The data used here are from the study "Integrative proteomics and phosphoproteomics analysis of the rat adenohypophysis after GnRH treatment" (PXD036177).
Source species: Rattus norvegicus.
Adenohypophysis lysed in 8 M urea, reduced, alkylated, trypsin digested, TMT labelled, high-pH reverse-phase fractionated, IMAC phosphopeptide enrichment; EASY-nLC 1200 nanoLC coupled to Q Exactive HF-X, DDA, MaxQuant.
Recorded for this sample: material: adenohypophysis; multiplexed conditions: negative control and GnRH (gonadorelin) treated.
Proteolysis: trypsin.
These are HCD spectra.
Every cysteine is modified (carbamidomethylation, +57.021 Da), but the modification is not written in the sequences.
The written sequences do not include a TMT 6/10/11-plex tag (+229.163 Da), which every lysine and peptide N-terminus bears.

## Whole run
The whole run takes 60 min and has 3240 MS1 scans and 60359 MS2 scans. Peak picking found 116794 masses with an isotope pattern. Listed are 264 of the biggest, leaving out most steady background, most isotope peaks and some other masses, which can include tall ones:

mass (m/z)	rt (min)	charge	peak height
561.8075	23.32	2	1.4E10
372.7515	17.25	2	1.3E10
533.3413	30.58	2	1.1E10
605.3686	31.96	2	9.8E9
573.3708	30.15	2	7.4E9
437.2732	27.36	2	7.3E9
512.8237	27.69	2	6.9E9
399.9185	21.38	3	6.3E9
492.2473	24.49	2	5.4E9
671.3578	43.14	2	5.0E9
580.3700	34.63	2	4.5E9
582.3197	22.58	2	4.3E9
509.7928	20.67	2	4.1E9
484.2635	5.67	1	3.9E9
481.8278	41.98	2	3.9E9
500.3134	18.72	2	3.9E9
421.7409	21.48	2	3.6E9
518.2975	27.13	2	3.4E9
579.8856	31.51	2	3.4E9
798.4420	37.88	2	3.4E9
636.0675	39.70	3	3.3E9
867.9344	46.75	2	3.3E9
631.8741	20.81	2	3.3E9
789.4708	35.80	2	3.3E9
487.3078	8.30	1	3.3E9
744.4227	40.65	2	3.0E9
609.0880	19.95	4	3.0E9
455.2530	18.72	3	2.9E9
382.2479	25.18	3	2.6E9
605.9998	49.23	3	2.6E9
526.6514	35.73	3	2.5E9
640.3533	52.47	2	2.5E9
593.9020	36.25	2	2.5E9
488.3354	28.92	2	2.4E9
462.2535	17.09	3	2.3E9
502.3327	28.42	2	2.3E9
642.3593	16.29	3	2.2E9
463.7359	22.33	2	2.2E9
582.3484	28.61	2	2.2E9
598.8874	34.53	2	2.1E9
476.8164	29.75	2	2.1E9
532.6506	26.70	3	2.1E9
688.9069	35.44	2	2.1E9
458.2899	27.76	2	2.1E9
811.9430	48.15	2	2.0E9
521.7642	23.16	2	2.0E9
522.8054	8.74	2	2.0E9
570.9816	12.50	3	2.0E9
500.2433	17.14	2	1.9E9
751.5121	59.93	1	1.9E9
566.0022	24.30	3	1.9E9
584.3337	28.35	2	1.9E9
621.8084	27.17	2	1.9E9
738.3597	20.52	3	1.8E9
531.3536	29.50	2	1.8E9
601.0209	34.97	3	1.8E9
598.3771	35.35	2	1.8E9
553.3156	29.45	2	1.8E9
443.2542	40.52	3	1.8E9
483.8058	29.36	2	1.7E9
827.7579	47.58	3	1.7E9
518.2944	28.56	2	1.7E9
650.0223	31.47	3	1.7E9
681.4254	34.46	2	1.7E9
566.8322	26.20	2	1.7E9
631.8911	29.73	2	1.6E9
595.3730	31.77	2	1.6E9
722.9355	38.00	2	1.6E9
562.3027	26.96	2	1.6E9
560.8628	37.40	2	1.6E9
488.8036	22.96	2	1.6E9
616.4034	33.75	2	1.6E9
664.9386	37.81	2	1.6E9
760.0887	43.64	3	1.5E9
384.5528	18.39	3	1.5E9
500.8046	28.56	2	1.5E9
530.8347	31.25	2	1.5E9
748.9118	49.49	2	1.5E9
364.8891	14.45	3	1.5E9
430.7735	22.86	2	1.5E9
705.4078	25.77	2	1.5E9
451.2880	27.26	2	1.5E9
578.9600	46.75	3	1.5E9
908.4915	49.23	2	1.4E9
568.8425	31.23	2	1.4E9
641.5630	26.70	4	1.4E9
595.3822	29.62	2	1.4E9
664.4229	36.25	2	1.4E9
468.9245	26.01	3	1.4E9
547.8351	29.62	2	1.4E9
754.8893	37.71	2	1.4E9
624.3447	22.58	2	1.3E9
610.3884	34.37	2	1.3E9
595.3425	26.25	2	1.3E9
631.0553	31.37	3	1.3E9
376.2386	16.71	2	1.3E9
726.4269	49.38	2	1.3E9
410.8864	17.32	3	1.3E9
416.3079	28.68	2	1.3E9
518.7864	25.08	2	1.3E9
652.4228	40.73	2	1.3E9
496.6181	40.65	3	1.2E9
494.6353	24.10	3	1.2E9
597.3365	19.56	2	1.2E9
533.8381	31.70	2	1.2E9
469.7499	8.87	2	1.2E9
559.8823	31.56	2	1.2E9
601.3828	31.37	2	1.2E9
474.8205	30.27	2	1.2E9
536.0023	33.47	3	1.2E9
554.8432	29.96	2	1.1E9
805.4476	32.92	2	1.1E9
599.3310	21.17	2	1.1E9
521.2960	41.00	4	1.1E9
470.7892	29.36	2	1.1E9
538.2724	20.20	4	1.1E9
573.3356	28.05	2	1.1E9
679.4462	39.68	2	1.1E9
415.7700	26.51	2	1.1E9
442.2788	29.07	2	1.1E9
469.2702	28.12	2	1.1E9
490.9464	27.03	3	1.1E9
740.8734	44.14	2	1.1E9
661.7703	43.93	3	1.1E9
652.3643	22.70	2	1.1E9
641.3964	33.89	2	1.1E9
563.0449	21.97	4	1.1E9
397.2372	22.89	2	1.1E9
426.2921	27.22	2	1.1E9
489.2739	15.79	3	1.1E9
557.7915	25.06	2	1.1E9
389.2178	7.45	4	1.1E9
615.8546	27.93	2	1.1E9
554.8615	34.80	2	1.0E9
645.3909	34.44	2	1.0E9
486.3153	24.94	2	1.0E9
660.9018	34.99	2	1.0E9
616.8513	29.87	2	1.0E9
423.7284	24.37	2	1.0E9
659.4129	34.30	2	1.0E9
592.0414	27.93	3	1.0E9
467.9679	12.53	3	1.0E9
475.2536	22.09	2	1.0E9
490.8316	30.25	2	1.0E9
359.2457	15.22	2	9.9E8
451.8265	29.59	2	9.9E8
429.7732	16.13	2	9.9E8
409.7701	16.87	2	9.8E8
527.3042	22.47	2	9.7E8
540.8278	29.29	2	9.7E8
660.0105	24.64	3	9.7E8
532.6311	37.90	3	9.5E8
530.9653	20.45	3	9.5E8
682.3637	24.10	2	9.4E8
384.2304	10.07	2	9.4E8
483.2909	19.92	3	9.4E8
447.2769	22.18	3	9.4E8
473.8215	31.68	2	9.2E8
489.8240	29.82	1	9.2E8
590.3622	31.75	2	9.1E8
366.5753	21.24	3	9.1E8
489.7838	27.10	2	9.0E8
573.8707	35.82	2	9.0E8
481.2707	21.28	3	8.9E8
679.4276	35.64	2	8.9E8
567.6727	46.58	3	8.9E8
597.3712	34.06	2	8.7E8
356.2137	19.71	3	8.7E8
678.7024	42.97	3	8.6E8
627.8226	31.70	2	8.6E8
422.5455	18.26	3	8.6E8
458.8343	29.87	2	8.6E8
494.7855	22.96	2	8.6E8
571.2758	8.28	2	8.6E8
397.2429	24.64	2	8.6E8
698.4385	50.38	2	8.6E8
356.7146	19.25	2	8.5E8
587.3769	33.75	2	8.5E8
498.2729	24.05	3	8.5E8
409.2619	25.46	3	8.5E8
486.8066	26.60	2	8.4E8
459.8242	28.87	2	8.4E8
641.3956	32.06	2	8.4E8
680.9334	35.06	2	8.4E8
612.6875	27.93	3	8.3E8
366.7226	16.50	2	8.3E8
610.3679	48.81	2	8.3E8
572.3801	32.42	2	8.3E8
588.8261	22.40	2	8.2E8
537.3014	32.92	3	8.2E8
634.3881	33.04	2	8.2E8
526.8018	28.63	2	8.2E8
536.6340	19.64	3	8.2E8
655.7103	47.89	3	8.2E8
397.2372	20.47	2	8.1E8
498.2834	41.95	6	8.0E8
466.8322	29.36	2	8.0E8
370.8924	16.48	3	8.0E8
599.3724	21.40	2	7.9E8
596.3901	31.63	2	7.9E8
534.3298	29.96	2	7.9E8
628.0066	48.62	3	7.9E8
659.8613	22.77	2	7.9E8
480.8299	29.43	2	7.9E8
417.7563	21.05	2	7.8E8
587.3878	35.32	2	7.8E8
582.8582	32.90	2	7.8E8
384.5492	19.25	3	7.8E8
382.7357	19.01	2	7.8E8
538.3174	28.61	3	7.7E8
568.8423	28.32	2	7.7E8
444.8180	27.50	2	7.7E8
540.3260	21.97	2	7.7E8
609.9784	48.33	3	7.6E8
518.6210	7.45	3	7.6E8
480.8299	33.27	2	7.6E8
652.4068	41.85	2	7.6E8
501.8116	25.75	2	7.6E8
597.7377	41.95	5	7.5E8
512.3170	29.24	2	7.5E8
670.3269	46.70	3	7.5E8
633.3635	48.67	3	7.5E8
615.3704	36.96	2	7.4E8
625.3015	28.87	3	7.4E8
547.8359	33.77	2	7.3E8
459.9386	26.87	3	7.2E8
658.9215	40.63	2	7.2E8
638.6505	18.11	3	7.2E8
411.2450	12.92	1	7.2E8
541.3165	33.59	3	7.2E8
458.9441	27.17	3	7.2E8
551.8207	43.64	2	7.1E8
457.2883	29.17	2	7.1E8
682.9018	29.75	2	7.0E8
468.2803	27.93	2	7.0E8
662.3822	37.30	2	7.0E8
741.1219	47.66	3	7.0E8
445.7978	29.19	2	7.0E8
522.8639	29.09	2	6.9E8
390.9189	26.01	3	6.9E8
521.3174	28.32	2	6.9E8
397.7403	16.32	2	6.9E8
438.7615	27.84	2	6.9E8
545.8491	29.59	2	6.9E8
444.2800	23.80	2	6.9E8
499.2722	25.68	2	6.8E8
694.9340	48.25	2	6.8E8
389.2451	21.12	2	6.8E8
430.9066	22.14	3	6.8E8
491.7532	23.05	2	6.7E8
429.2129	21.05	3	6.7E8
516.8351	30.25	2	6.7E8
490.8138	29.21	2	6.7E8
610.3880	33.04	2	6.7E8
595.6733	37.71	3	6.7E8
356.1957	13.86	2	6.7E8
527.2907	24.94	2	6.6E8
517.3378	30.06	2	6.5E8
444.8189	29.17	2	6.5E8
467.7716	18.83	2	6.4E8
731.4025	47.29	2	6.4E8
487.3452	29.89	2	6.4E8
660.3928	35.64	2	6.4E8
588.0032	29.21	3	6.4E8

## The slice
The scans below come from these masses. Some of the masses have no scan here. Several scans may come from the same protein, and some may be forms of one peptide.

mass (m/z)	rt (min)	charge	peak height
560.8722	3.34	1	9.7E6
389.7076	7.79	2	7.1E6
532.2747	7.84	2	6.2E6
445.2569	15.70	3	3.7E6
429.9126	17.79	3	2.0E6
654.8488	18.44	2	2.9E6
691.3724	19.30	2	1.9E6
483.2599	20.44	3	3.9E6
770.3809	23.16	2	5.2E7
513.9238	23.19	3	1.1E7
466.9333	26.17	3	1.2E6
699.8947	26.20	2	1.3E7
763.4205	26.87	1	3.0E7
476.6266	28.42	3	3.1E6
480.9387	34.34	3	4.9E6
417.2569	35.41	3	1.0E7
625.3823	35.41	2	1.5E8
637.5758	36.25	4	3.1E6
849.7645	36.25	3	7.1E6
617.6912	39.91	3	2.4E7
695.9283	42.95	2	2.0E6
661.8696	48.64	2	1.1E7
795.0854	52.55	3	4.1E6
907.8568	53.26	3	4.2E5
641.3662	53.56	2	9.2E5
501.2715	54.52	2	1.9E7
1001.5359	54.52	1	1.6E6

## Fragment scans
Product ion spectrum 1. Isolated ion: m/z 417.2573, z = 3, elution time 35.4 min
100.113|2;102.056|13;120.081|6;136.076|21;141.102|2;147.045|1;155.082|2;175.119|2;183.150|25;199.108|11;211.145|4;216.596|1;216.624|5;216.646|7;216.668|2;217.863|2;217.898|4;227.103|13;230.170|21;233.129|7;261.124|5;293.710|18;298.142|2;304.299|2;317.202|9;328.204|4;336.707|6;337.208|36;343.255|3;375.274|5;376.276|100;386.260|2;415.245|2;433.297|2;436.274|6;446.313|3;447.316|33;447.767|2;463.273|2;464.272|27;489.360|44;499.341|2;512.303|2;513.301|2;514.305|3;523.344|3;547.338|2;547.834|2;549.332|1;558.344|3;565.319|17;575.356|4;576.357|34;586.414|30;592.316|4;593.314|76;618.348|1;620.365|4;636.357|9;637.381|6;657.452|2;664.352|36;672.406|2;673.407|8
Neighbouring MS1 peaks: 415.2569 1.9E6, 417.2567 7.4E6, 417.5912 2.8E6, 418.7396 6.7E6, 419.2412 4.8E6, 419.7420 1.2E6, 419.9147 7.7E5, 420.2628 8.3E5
Assigned peaks: 102.056 is imm E, 120.081 is imm F, 183.150 is int(PI-CO), 211.145 is int(PI), 230.170 is whole tag, 293.710 is y3²⁺, 298.142 is int(EAP), 317.202 is b1, 376.276 is y1, 436.274 is a2, 464.272 is b2, 489.360 is y2, 565.319 is a3, 586.414 is y3, 593.314 is b3, 636.357 is a4, 657.452 is y4, 664.352 is b4
First choice: SFEAPIK
Est. probability: 0.95

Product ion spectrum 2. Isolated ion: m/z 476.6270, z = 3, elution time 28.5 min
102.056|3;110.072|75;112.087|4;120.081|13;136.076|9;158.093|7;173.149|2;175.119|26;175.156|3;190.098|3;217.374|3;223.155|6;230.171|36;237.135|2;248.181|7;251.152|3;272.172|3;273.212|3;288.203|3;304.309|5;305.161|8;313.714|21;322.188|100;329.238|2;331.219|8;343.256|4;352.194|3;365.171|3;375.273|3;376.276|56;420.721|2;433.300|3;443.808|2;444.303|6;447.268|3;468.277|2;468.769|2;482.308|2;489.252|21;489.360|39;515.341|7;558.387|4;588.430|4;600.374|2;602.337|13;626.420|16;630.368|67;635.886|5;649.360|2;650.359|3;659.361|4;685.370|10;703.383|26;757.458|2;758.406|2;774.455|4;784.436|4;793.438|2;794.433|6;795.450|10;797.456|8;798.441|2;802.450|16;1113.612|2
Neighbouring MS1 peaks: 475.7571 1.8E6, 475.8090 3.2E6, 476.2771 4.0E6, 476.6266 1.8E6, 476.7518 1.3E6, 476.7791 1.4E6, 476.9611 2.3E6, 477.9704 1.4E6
Assigned peaks: 110.072 is imm H, 223.155 is int(HI-CO), 230.171 is whole tag, 237.135 is int(VH), 251.152 is int(HI), 313.714 is y3²⁺, 376.276 is y1, 489.252 is b3, 489.360 is y2, 602.337 is b4, 626.420 is y3, 685.370 is b5-H2O, 703.383 is b5, 774.455 is a6, 784.436 is b6-H2O, 802.450 is b6
First choice: GSDITVHIK
Est. probability: 0.95

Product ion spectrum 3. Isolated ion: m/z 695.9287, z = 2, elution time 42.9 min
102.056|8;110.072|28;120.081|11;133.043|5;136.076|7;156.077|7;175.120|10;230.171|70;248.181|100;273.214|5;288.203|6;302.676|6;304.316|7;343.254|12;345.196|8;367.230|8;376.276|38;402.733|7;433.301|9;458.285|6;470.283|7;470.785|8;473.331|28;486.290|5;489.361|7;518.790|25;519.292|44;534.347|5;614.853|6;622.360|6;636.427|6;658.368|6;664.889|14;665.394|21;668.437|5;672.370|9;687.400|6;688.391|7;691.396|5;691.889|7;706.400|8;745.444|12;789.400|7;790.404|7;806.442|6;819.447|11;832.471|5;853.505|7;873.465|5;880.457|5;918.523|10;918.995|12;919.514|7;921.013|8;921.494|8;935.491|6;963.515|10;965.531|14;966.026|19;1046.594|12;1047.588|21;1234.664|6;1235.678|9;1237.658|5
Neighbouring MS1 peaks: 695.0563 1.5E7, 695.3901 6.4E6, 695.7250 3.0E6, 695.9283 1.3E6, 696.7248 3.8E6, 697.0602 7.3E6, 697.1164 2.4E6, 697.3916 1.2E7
Assigned peaks: 120.081 is imm F, 230.171 is whole tag, 376.276 is y1, 473.331 is y2, 687.400 is precursor-NH3²⁺, 691.396 is b4, 819.447 is b5, 918.523 is b6
First choice: SFNLQVPK
Est. probability: 0.60

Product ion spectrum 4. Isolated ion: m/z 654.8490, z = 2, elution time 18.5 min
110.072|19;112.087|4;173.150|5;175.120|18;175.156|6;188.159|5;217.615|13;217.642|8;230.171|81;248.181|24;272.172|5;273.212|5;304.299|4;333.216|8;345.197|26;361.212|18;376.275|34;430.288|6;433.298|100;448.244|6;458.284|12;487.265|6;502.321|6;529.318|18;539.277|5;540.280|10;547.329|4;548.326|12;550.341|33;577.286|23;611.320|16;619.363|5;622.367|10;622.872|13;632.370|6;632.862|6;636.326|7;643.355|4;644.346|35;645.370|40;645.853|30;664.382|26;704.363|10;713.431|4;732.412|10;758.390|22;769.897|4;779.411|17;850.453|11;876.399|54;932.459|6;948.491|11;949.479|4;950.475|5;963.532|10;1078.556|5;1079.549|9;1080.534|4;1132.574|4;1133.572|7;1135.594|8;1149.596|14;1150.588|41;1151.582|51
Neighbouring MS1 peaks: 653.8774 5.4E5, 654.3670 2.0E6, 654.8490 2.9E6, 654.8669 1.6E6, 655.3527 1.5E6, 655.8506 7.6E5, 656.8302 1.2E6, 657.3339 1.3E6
Assigned peaks: 230.171 is whole tag, 333.216 is a1, 361.212 is b1, 376.275 is y1, 433.298 is y2, 448.244 is b2, 548.326 is y3, 577.286 is b3, 732.412 is y5, 876.399 is b6, 948.491 is y7
First choice: MSESPN[+0.9840]GK
Est. probability: 0.99

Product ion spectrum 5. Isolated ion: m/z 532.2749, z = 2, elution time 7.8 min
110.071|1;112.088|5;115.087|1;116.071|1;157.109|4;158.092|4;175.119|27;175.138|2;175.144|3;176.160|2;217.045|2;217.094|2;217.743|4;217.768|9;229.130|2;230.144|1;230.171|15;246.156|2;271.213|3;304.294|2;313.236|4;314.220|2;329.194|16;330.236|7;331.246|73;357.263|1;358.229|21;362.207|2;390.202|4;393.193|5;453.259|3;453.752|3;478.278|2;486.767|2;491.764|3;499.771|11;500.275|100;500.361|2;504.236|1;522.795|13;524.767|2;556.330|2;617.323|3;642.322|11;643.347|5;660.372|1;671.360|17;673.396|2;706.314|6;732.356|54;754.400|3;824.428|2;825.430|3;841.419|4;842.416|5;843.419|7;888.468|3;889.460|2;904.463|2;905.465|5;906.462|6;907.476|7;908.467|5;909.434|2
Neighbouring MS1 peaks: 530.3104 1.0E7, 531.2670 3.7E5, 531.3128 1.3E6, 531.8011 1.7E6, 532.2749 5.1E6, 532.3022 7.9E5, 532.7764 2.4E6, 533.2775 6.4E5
Assigned peaks: 112.088 is imm R-NH3, 157.109 is y1-H2O, 158.092 is y1-NH3, 175.119 is y1, 229.130 is y2-NH3, 230.171 is whole tag, 246.156 is y2, 329.194 is y3-CH4SO, 330.236 is a1, 358.229 is b1, 393.193 is y3, 500.275 is precursor-CH4SO²⁺, 556.330 is b3, 642.322 is y6-CH4SO, 671.360 is b4, 706.314 is y6, 825.430 is b6-CH4SO
First choice: QPTDM[+15.9949]AR
Est. probability: 0.98

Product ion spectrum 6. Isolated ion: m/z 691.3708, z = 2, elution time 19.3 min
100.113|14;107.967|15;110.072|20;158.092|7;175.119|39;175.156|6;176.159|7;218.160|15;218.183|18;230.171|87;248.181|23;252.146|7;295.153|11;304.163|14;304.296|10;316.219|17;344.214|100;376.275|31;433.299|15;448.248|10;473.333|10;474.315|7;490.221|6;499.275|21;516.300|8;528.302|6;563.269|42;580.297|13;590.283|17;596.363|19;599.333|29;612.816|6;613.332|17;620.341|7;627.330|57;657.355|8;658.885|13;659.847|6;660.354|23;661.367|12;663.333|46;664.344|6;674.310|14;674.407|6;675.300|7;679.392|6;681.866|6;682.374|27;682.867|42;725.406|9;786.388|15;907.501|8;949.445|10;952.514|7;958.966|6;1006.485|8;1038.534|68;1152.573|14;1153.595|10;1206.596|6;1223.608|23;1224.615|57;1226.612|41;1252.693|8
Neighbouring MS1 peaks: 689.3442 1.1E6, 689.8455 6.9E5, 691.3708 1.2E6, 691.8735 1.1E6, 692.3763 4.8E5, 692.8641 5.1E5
Assigned peaks: 230.171 is whole tag, 316.219 is a1, 344.214 is b1, 376.275 is y1, 433.299 is y2, 528.302 is b3, 596.363 is y3, 682.374 is precursor-H2O²⁺, 682.867 is precursor-NH3²⁺, 725.406 is y4, 786.388 is b5, 949.445 is b6, 1038.534 is y7
First choice: NPSEEYGK
Est. probability: 0.99

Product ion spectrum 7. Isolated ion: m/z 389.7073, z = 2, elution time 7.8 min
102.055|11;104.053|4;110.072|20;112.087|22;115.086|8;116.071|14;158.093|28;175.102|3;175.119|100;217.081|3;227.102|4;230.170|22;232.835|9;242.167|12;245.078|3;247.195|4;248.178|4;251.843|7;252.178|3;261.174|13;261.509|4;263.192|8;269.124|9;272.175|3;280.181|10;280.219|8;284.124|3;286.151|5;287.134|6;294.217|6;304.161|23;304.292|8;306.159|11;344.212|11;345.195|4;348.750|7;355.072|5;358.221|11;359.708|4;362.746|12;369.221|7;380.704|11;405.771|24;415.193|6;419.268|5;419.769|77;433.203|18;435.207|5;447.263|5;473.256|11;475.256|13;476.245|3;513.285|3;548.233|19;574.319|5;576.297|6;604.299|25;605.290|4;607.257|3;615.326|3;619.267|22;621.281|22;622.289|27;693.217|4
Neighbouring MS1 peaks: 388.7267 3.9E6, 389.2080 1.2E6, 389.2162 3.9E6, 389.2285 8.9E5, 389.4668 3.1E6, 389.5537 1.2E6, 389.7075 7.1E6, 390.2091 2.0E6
Assigned peaks: nothing assigned
First choice: none found

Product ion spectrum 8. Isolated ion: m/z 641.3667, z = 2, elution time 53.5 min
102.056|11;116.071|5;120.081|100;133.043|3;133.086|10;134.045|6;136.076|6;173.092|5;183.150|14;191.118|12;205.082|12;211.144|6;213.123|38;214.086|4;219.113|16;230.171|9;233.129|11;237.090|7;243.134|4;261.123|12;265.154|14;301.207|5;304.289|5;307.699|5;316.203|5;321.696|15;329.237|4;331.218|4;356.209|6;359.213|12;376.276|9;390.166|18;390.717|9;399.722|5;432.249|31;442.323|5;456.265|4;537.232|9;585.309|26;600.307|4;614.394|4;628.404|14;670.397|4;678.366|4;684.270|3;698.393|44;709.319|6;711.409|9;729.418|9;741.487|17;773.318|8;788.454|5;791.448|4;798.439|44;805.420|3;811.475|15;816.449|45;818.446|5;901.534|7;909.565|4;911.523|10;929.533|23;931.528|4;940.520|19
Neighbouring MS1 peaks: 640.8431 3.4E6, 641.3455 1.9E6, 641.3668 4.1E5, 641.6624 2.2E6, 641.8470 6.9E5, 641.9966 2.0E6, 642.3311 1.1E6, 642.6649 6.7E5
Assigned peaks: 116.071 is y1, 133.043 is imm C(cam), 213.123 is y2, 230.171 is whole tag, 329.237 is b1, 442.323 is b2, 628.404 is b3, 741.487 is b4
First choice: VLWIPACPP
Est. probability: 0.90
Probable second peptide in the scan: EPELLEPIPYEFM[+15.9949]A (3+), giving 237.090 is y2, 456.265 is b2, 585.309 is b3, 698.393 is b4, 773.318 is y6, 811.475 is b5, 940.520 is b6

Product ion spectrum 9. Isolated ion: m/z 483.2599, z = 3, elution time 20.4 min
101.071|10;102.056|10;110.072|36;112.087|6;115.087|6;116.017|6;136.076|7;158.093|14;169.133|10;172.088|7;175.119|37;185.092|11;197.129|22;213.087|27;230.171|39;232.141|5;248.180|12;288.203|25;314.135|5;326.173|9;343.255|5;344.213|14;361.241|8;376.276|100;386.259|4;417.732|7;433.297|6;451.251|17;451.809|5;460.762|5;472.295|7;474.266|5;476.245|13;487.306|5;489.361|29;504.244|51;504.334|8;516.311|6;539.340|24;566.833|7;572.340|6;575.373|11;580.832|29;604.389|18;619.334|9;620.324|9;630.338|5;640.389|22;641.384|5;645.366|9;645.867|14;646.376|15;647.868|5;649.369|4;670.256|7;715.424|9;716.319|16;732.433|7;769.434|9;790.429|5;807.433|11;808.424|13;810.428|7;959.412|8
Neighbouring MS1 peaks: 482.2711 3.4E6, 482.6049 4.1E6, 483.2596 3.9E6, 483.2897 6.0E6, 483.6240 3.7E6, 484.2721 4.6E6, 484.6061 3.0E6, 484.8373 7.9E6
Assigned peaks: 101.071 is imm Q, 230.171 is whole tag, 344.213 is b1, 376.276 is y1, 476.245 is a2, 489.361 is y2, 504.244 is b2, 604.389 is y3, 715.424 is y4-NH3, 716.319 is b4, 959.412 is b6
First choice: NCPDQDLK
Est. probability: 0.99

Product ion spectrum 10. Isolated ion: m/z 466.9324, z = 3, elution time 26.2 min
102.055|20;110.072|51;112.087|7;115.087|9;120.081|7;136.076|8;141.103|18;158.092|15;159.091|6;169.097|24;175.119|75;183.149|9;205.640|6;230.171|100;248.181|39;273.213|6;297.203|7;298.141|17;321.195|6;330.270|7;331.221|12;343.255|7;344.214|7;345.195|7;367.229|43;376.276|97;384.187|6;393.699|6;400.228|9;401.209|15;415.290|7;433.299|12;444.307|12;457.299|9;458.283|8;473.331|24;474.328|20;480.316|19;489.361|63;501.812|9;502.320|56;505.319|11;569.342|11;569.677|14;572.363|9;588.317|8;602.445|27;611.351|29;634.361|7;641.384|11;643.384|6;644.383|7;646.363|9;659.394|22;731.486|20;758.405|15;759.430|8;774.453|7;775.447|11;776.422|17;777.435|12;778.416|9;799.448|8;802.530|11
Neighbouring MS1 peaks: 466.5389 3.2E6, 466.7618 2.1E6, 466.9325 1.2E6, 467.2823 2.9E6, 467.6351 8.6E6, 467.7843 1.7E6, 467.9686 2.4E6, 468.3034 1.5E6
Assigned peaks: 102.055 is imm E, 112.087 is imm R-NH3, 158.092 is y1-NH3, 175.119 is y1, 230.171 is whole tag, 331.221 is b1, 384.187 is y3-NH3, 401.209 is y3, 444.307 is b2, 572.363 is b3, 611.351 is y5, 641.384 is b4-H2O, 659.394 is b4
First choice: TLQSEPLPER
Est. probability: 0.99

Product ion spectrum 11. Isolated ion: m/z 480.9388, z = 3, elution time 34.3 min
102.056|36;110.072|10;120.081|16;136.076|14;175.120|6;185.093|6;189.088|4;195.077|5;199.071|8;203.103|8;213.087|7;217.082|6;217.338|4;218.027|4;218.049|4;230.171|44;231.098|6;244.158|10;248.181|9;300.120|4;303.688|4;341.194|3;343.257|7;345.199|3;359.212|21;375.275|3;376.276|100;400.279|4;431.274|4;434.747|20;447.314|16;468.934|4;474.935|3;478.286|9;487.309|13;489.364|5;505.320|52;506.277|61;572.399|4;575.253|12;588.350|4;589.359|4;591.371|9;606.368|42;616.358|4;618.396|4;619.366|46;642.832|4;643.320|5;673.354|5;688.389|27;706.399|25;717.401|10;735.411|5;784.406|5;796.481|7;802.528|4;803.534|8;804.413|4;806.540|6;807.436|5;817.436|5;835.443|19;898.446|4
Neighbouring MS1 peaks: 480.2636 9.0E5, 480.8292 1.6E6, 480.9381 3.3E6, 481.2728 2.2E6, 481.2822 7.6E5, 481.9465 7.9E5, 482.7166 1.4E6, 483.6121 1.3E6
Assigned peaks: nothing assigned
First choice: none found

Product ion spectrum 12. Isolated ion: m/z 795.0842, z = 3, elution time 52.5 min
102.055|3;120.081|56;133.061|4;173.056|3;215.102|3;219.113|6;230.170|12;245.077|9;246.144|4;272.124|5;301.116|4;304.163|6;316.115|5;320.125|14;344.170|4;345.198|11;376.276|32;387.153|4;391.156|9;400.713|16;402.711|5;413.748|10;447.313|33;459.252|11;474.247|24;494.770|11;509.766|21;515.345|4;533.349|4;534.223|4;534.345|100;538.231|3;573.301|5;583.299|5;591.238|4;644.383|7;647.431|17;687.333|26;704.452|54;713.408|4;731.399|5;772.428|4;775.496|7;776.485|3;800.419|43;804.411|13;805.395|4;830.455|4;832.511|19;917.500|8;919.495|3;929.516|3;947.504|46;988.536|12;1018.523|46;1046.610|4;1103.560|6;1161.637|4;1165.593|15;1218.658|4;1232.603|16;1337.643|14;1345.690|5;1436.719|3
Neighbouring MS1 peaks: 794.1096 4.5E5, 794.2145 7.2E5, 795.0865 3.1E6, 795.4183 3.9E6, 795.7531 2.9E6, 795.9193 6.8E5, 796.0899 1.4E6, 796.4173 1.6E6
Assigned peaks: 120.081 is imm F, 173.056 is int(GD), 215.102 is int(DV), 219.113 is int(FA), 230.170 is whole tag, 272.124 is int(GDV), 301.116 is int(DGAG), 320.125 is int(FGD), 345.198 is b1, 376.276 is y1, 387.153 is int(GDVD), 447.313 is y2, 534.345 is y3, 647.431 is y4, 687.333 is b4, 704.452 is y5, 772.428 is a5, 775.496 is y6, 800.419 is b5, 832.511 is y7, 929.516 is y8-H2O, 1018.523 is b7, 1046.610 is y9, 1161.637 is y10, 1165.593 is b8, 1218.658 is y11, 1337.643 is b10, 1436.719 is b11
First choice: DPMNLFAFGDVDGAGISAK
Est. probability: 0.99

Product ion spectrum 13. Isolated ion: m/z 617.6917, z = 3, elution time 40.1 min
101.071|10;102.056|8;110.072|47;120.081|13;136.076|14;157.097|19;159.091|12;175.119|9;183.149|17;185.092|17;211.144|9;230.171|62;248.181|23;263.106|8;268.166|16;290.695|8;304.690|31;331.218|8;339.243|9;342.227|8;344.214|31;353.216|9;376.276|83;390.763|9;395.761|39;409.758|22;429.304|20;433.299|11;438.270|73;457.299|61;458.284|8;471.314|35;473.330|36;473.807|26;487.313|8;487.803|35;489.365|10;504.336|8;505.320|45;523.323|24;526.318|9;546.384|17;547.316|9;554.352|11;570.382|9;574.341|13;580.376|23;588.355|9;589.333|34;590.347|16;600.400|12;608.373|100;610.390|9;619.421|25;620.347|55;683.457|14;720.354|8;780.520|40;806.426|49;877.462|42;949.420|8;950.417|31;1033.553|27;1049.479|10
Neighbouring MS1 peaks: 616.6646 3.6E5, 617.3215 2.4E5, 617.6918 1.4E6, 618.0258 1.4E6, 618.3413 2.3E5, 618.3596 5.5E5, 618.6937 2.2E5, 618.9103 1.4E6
Assigned peaks: 101.071 is imm Q, 102.056 is imm E, 110.072 is imm H, 157.097 is int(GV), 159.091 is imm W, 183.149 is int(PL-CO), 211.144 is int(PL), 230.171 is whole tag, 268.166 is int(PLG), 304.690 is b3²⁺, 344.214 is b4-H2O²⁺, 353.216 is b4²⁺, 376.276 is y1, 409.758 is b5²⁺, 438.270 is b6²⁺, 471.314 is b2, 487.313 is y2-H2O, 487.803 is b7²⁺, 505.320 is y2, 523.323 is b8²⁺, 580.376 is a3, 608.373 is b3, 620.347 is y3, 806.426 is y4, 877.462 is y5, 1033.553 is y7
First choice: LQHPLGVAWDEK
Est. probability: 0.99

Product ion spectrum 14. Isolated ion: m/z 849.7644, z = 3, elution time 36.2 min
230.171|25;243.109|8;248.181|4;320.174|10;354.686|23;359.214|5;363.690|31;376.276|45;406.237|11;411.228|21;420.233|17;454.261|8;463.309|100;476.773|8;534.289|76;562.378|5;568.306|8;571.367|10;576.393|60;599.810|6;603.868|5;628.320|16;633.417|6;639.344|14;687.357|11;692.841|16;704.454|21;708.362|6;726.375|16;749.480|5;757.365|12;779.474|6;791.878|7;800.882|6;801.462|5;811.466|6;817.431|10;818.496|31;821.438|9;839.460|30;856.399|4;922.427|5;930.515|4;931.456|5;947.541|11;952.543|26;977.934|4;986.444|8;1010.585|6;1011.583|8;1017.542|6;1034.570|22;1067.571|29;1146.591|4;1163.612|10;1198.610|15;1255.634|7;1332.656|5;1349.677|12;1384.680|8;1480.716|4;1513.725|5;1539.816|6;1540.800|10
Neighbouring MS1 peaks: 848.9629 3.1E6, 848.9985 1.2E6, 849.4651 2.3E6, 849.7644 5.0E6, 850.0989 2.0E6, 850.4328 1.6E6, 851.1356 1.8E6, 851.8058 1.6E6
Assigned peaks: 230.171 is whole tag, 243.109 is int(NQ), 320.174 is b4²⁺, 354.686 is b5-H2O²⁺, 363.690 is b5²⁺, 376.276 is y1, 411.228 is b6-H2O²⁺, 420.233 is b6²⁺, 454.261 is b2, 463.309 is y2, 476.773 is b7²⁺, 534.289 is b8²⁺, 568.306 is b3, 576.393 is y3, 599.810 is b9²⁺, 628.320 is b10²⁺, 639.344 is b4, 692.841 is b11²⁺, 704.454 is y4, 708.362 is b5-H2O, 726.375 is b5, 757.365 is b12²⁺, 791.878 is b13-H2O²⁺, 800.882 is b13²⁺, 801.462 is y5-NH3, 811.466 is a6, 818.496 is y5, 839.460 is b6, 856.399 is b14-H2O²⁺, 922.427 is b15²⁺, 930.515 is y6-NH3, 947.541 is y6, 952.543 is b7, 977.934 is b16-NH3²⁺, 986.444 is b16²⁺, 1017.542 is y7-NH3, 1034.570 is y7, 1067.571 is b8, 1146.591 is y8-NH3, 1163.612 is y8, 1198.610 is b9, 1255.634 is b10, 1332.656 is y10-NH3, 1349.677 is y10, 1384.680 is b11, 1480.716 is y11, 1513.725 is b12
First choice: SHNASIIDMGEESENQLSK
Est. probability: 0.99

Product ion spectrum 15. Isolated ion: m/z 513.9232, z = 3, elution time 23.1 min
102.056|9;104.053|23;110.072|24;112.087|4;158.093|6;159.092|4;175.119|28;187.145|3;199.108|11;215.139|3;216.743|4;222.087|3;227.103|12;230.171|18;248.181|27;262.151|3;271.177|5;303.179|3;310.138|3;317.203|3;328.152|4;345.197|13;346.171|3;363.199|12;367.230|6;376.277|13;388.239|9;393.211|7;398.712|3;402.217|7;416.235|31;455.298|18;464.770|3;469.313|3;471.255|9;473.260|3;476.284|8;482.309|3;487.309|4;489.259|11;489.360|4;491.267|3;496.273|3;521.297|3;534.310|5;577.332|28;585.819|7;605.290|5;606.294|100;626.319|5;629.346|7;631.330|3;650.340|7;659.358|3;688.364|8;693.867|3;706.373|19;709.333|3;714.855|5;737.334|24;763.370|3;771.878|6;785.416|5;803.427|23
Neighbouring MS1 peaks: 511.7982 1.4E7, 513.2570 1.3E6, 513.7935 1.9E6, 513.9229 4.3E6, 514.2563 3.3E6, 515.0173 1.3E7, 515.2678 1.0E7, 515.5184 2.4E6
Assigned peaks: 102.056 is imm E, 104.053 is imm M, 112.087 is imm R-NH3, 158.093 is y1-NH3, 175.119 is y1, 187.145 is int(TI-CO), 199.108 is int(PE-CO), 215.139 is int(TI), 227.103 is int(PE), 230.171 is whole tag, 262.151 is y2, 310.138 is int(PET-H2O), 317.203 is b1, 328.152 is int(PET), 346.171 is y3-NH3, 363.199 is y3, 393.211 is y7-H2O²⁺, 402.217 is y7²⁺, 473.260 is b3-H2O, 476.284 is y4, 491.267 is b3, 577.332 is y5, 606.294 is b4, 688.364 is y6-H2O, 706.373 is y6, 737.334 is b5, 785.416 is y7-H2O, 803.427 is y7
First choice: SSSDMPETITSR
Est. probability: 0.99

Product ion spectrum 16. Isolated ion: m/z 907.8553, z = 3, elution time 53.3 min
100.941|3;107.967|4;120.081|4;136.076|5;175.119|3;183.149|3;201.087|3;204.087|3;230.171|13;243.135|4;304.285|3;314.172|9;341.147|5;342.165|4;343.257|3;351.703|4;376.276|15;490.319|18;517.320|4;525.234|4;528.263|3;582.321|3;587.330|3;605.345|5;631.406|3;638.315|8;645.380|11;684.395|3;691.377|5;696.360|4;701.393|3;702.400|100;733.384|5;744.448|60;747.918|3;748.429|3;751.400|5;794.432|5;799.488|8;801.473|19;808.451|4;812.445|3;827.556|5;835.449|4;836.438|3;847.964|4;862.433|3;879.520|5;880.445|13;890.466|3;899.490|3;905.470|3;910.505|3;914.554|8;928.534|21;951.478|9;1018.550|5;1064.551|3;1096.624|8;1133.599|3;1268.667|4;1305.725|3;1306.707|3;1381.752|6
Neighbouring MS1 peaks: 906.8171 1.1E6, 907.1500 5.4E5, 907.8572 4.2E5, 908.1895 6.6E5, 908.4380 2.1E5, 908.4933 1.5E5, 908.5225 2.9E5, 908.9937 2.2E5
Assigned peaks: 201.087 is int(EA), 230.171 is whole tag, 243.135 is int(IE), 314.172 is int(IEA), 341.147 is int(PAN[+0.9840]G), 351.703 is y5²⁺, 376.276 is y1, 490.319 is y3, 517.320 is b3, 525.234 is int(PSPAN[+0.9840]G), 605.345 is y4, 645.380 is b4, 684.395 is y5-H2O, 702.400 is y5, 744.448 is b5, 801.473 is y6, 914.554 is y7, 928.534 is b7, 1096.624 is b9, 1268.667 is b11, 1381.752 is b12
First choice: TSVQVPSPAN[+0.9840]GIIEALLVPDGGK
Est. probability: 0.90

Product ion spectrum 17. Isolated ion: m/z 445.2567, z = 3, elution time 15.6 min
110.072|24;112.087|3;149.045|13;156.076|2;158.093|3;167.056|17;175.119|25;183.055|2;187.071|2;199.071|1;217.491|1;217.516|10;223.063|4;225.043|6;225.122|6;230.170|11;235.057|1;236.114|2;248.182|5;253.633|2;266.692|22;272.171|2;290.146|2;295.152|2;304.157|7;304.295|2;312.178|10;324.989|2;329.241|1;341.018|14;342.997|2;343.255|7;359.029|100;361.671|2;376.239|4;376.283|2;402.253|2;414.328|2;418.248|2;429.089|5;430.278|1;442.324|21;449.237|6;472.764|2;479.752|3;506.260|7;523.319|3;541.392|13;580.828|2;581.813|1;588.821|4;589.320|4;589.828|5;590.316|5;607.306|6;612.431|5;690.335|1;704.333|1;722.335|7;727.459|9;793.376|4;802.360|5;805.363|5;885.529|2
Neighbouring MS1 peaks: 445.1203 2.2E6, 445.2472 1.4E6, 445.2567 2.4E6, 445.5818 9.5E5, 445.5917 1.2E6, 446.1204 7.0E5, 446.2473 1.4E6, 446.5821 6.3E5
Assigned peaks: 110.072 is imm H, 112.087 is imm R-NH3, 158.093 is y1-NH3, 175.119 is y1, 225.122 is y3²⁺, 230.170 is whole tag, 253.633 is y4²⁺, 295.152 is y2-NH3, 304.157 is y5²⁺, 312.178 is y2, 343.255 is b1, 361.671 is y6²⁺, 414.328 is a2, 442.324 is b2, 449.237 is y3, 506.260 is y4, 541.392 is b3, 607.306 is y5, 612.431 is b4, 722.335 is y6, 727.459 is b5, 793.376 is y7, 885.529 is b7
First choice: LVVADTGHHR
Est. probability: 0.99

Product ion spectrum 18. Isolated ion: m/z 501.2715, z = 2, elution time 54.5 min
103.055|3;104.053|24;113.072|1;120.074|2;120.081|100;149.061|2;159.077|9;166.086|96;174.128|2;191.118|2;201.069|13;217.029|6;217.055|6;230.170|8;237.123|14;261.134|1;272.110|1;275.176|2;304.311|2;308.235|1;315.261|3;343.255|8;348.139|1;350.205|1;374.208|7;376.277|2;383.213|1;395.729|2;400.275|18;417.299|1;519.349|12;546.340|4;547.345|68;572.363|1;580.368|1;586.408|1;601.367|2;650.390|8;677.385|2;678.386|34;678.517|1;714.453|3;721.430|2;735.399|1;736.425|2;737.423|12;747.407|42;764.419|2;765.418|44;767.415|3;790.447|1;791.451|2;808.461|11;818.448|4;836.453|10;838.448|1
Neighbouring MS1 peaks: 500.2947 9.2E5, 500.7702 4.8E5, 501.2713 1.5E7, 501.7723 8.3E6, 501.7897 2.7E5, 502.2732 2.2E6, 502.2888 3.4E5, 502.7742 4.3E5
Assigned peaks: 104.053 is imm M, 120.081 is imm F, 159.077 is int(SA), 166.086 is y1, 230.170 is whole tag, 237.123 is y2, 315.261 is a1, 343.255 is b1, 400.275 is b2, 519.349 is a3, 547.345 is b3, 650.390 is a4, 678.386 is b4, 737.423 is a5, 747.407 is b5-H2O, 765.418 is b5, 808.461 is a6, 818.448 is b6-H2O, 836.453 is b6
First choice: LGFMSAF
Est. probability: 0.98

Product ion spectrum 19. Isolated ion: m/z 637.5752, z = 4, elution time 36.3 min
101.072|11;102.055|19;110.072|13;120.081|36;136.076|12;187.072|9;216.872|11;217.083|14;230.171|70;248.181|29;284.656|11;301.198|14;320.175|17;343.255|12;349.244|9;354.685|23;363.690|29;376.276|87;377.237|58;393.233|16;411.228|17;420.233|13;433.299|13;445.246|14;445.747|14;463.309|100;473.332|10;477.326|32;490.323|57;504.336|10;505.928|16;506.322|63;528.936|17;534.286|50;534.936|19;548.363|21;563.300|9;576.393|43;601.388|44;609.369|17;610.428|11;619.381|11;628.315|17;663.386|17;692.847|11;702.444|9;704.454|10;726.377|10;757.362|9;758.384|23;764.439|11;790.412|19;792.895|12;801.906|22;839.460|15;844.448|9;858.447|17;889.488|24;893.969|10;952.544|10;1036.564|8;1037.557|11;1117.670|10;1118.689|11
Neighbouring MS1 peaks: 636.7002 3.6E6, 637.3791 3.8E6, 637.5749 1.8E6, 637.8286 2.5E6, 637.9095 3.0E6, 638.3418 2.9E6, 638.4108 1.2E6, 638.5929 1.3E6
The same neutral mass as scan 14, at another charge and at about the same time. The peaks in common include that scan's b8²⁺, b10²⁺, b11²⁺, b12²⁺, y1, y2, y3 and y4.
Assigned peaks: 101.072 is imm Q, 102.055 is imm E, 110.072 is imm H, 230.171 is whole tag, 284.656 is b3²⁺, 320.175 is b4²⁺, 354.685 is b5-H2O²⁺, 363.690 is b5²⁺, 376.276 is y1, 411.228 is b6-H2O²⁺, 420.233 is b6²⁺, 463.309 is y2, 534.286 is b8²⁺, 576.393 is y3, 628.315 is b10²⁺, 692.847 is b11²⁺, 704.454 is y4, 726.377 is b5, 757.362 is b12²⁺, 839.460 is b6, 952.544 is b7
First choice: SHNASIIDMGEESENQLSK
Est. probability: 0.99

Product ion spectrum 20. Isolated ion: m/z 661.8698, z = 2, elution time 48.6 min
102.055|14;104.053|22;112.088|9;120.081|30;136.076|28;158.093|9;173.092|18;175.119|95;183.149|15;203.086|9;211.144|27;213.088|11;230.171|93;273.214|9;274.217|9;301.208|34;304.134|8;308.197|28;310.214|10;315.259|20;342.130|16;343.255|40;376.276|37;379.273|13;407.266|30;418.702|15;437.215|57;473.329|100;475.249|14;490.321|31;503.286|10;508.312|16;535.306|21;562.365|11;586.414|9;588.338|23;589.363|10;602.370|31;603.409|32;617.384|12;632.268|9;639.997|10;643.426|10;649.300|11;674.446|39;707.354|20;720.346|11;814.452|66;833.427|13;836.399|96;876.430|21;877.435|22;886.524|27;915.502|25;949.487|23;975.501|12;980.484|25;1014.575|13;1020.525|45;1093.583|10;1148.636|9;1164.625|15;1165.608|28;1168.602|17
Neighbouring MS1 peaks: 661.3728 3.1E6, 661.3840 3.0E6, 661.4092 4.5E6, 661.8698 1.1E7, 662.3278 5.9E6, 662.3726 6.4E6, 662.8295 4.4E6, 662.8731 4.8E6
Assigned peaks: 112.088 is imm R-NH3, 120.081 is imm F, 158.093 is y1-NH3, 175.119 is y1, 230.171 is whole tag, 315.259 is a1, 343.255 is b1, 437.215 is y3, 490.321 is b2, 603.409 is b3, 632.268 is y5-NH3, 649.300 is y5, 674.446 is b4, 886.524 is b6, 980.484 is y8
First choice: LFLAPDFDR
Est. probability: 0.99

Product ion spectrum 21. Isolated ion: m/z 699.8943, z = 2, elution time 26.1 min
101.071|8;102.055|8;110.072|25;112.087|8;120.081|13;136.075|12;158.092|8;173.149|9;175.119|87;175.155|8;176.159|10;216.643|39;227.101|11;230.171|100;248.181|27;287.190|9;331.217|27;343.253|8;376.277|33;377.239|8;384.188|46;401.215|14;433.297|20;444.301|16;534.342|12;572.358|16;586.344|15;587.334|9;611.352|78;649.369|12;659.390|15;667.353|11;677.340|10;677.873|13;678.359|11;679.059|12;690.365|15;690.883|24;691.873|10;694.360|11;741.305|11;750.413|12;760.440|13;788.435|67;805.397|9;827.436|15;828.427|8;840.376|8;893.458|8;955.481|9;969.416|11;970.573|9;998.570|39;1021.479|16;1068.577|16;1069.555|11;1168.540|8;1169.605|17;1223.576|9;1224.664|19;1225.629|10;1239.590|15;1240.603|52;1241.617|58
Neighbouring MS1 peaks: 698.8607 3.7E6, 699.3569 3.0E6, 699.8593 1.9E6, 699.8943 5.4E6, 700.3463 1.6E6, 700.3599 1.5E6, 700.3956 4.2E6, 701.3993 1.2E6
The same neutral mass as scan 10, in a different charge state and at about the same time. Shared peaks include that scan's b1, b2, b3, b4, y1, y3 and y5.
Assigned peaks: 101.071 is imm Q, 102.055 is imm E, 112.087 is imm R-NH3, 158.092 is y1-NH3, 175.119 is y1, 230.171 is whole tag, 331.217 is b1, 384.188 is y3-NH3, 401.215 is y3, 444.301 is b2, 572.358 is b3, 611.352 is y5, 659.390 is b4, 690.883 is precursor-H2O²⁺, 760.440 is a5, 788.435 is b5, 827.436 is y7, 955.481 is y8, 970.573 is a7, 998.570 is b7, 1068.577 is y9, 1224.664 is b9
First choice: TLQSEPLPER
Est. probability: 0.99

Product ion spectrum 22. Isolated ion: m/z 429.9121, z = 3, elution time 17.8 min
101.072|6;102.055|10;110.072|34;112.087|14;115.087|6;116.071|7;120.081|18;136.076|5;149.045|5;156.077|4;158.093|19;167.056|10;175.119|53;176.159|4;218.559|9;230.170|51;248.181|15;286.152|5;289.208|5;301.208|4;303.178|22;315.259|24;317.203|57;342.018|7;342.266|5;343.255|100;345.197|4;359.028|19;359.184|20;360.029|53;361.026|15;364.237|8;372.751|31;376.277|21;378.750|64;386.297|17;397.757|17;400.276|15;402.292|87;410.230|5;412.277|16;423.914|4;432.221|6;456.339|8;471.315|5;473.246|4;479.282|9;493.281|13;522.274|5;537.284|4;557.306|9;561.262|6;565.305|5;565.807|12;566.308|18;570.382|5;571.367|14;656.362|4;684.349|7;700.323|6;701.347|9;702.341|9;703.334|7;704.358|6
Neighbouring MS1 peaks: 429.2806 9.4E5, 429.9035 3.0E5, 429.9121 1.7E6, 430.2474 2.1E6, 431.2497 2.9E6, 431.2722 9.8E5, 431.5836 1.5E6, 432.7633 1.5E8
Assigned peaks: 101.072 is imm Q, 102.055 is imm E, 112.087 is imm R-NH3, 158.093 is y1-NH3, 175.119 is y1, 230.170 is whole tag, 286.152 is y2-NH3, 303.178 is y2, 315.259 is a1, 343.255 is b1, 359.184 is y5²⁺, 364.237 is b4²⁺, 423.914 is precursor-H2O³⁺, 432.221 is y3, 456.339 is b2, 473.246 is y7²⁺, 493.281 is b6²⁺, 557.306 is b7²⁺, 561.262 is y4, 571.367 is b3
First choice: LLDREEQR
Est. probability: 0.80
Lower-ranked matches: ILDREEQR, 0.20

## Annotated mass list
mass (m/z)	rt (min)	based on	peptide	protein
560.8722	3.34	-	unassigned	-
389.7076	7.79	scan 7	unassigned	-
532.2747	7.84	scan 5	QPTDM[+15.9949]AR	Cadps
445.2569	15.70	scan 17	LVVADTGHHR	Nhlrc2
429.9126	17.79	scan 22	LLDREEQR (I or L uncertain)	a variant or close relative of Pcdhgc5
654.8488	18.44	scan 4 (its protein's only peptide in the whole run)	MSESPN[+0.9840]GK	Ldah (rests on one peptide)
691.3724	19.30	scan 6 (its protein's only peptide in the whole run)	NPSEEYGK	Mlh1 (rests on one peptide)
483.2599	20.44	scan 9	NCPDQDLK	Cadps
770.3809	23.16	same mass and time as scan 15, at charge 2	SSSDMPETITSR	Hm13
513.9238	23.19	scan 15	SSSDMPETITSR	Hm13
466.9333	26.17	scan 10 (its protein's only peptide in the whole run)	TLQSEPLPER	Stau1 (rests on one peptide)
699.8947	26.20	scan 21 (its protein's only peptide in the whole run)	TLQSEPLPER	Stau1 (rests on one peptide)
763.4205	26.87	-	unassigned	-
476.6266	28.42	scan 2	GSDITVHIK	Cdcp1
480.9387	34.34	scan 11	unassigned	-
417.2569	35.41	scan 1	SFEAPIK	Hm13
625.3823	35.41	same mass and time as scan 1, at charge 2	SFEAPIK	Hm13
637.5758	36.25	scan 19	SHNASIIDMGEESENQLSK	Cadps
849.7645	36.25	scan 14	SHNASIIDMGEESENQLSK	Cadps
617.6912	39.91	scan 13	LQHPLGVAWDEK	Nhlrc2
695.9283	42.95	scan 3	SFNLQVPK (uncertain)	Cdcp1, if the peptide is right
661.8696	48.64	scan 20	LFLAPDFDR	Hacd3
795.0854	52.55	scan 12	DPMNLFAFGDVDGAGISAK	Nhlrc2
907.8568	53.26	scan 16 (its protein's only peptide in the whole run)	TSVQVPSPAN[+0.9840]GIIEALLVPDGGK	Dlst (rests on one peptide)
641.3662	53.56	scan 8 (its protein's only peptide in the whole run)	VLWIPACPP	Dlg5 (rests on one peptide)
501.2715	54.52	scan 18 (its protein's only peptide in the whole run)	LGFMSAF	Dlst (rests on one peptide)
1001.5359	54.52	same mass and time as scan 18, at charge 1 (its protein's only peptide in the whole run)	LGFMSAF	Dlst (rests on one peptide)

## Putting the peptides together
- Scans 1 and 15: 2 peptides of Histocompatibility 13 (Predicted), isoform CRA_d (Hm13, A6KHP9). These scans cover residues 62-73 and 235-241 of its 378 residues.
- Scans 5, 9, 14 and 19: 3 peptides of Calcium-dependent secretion activator 1 (Cadps, Q62717). These scans cover residues 135-141, 371-389 and 500-507 of its 1289 residues.
- Scans 12, 13 and 17: 3 peptides of NHL repeat containing 2 (Nhlrc2, A0ABK0M4I3). These scans cover residues 238-247 and 455-485 of its 752 residues.
- Scans 16 and 18: 2 peptides of Dihydrolipoyllysine-residue succinyltransferase component of 2-oxoglutarate dehydrogenase complex, mitochondrial (Dlst, Q01205). These scans cover residues 112-134 and 279-285 of its 454 residues.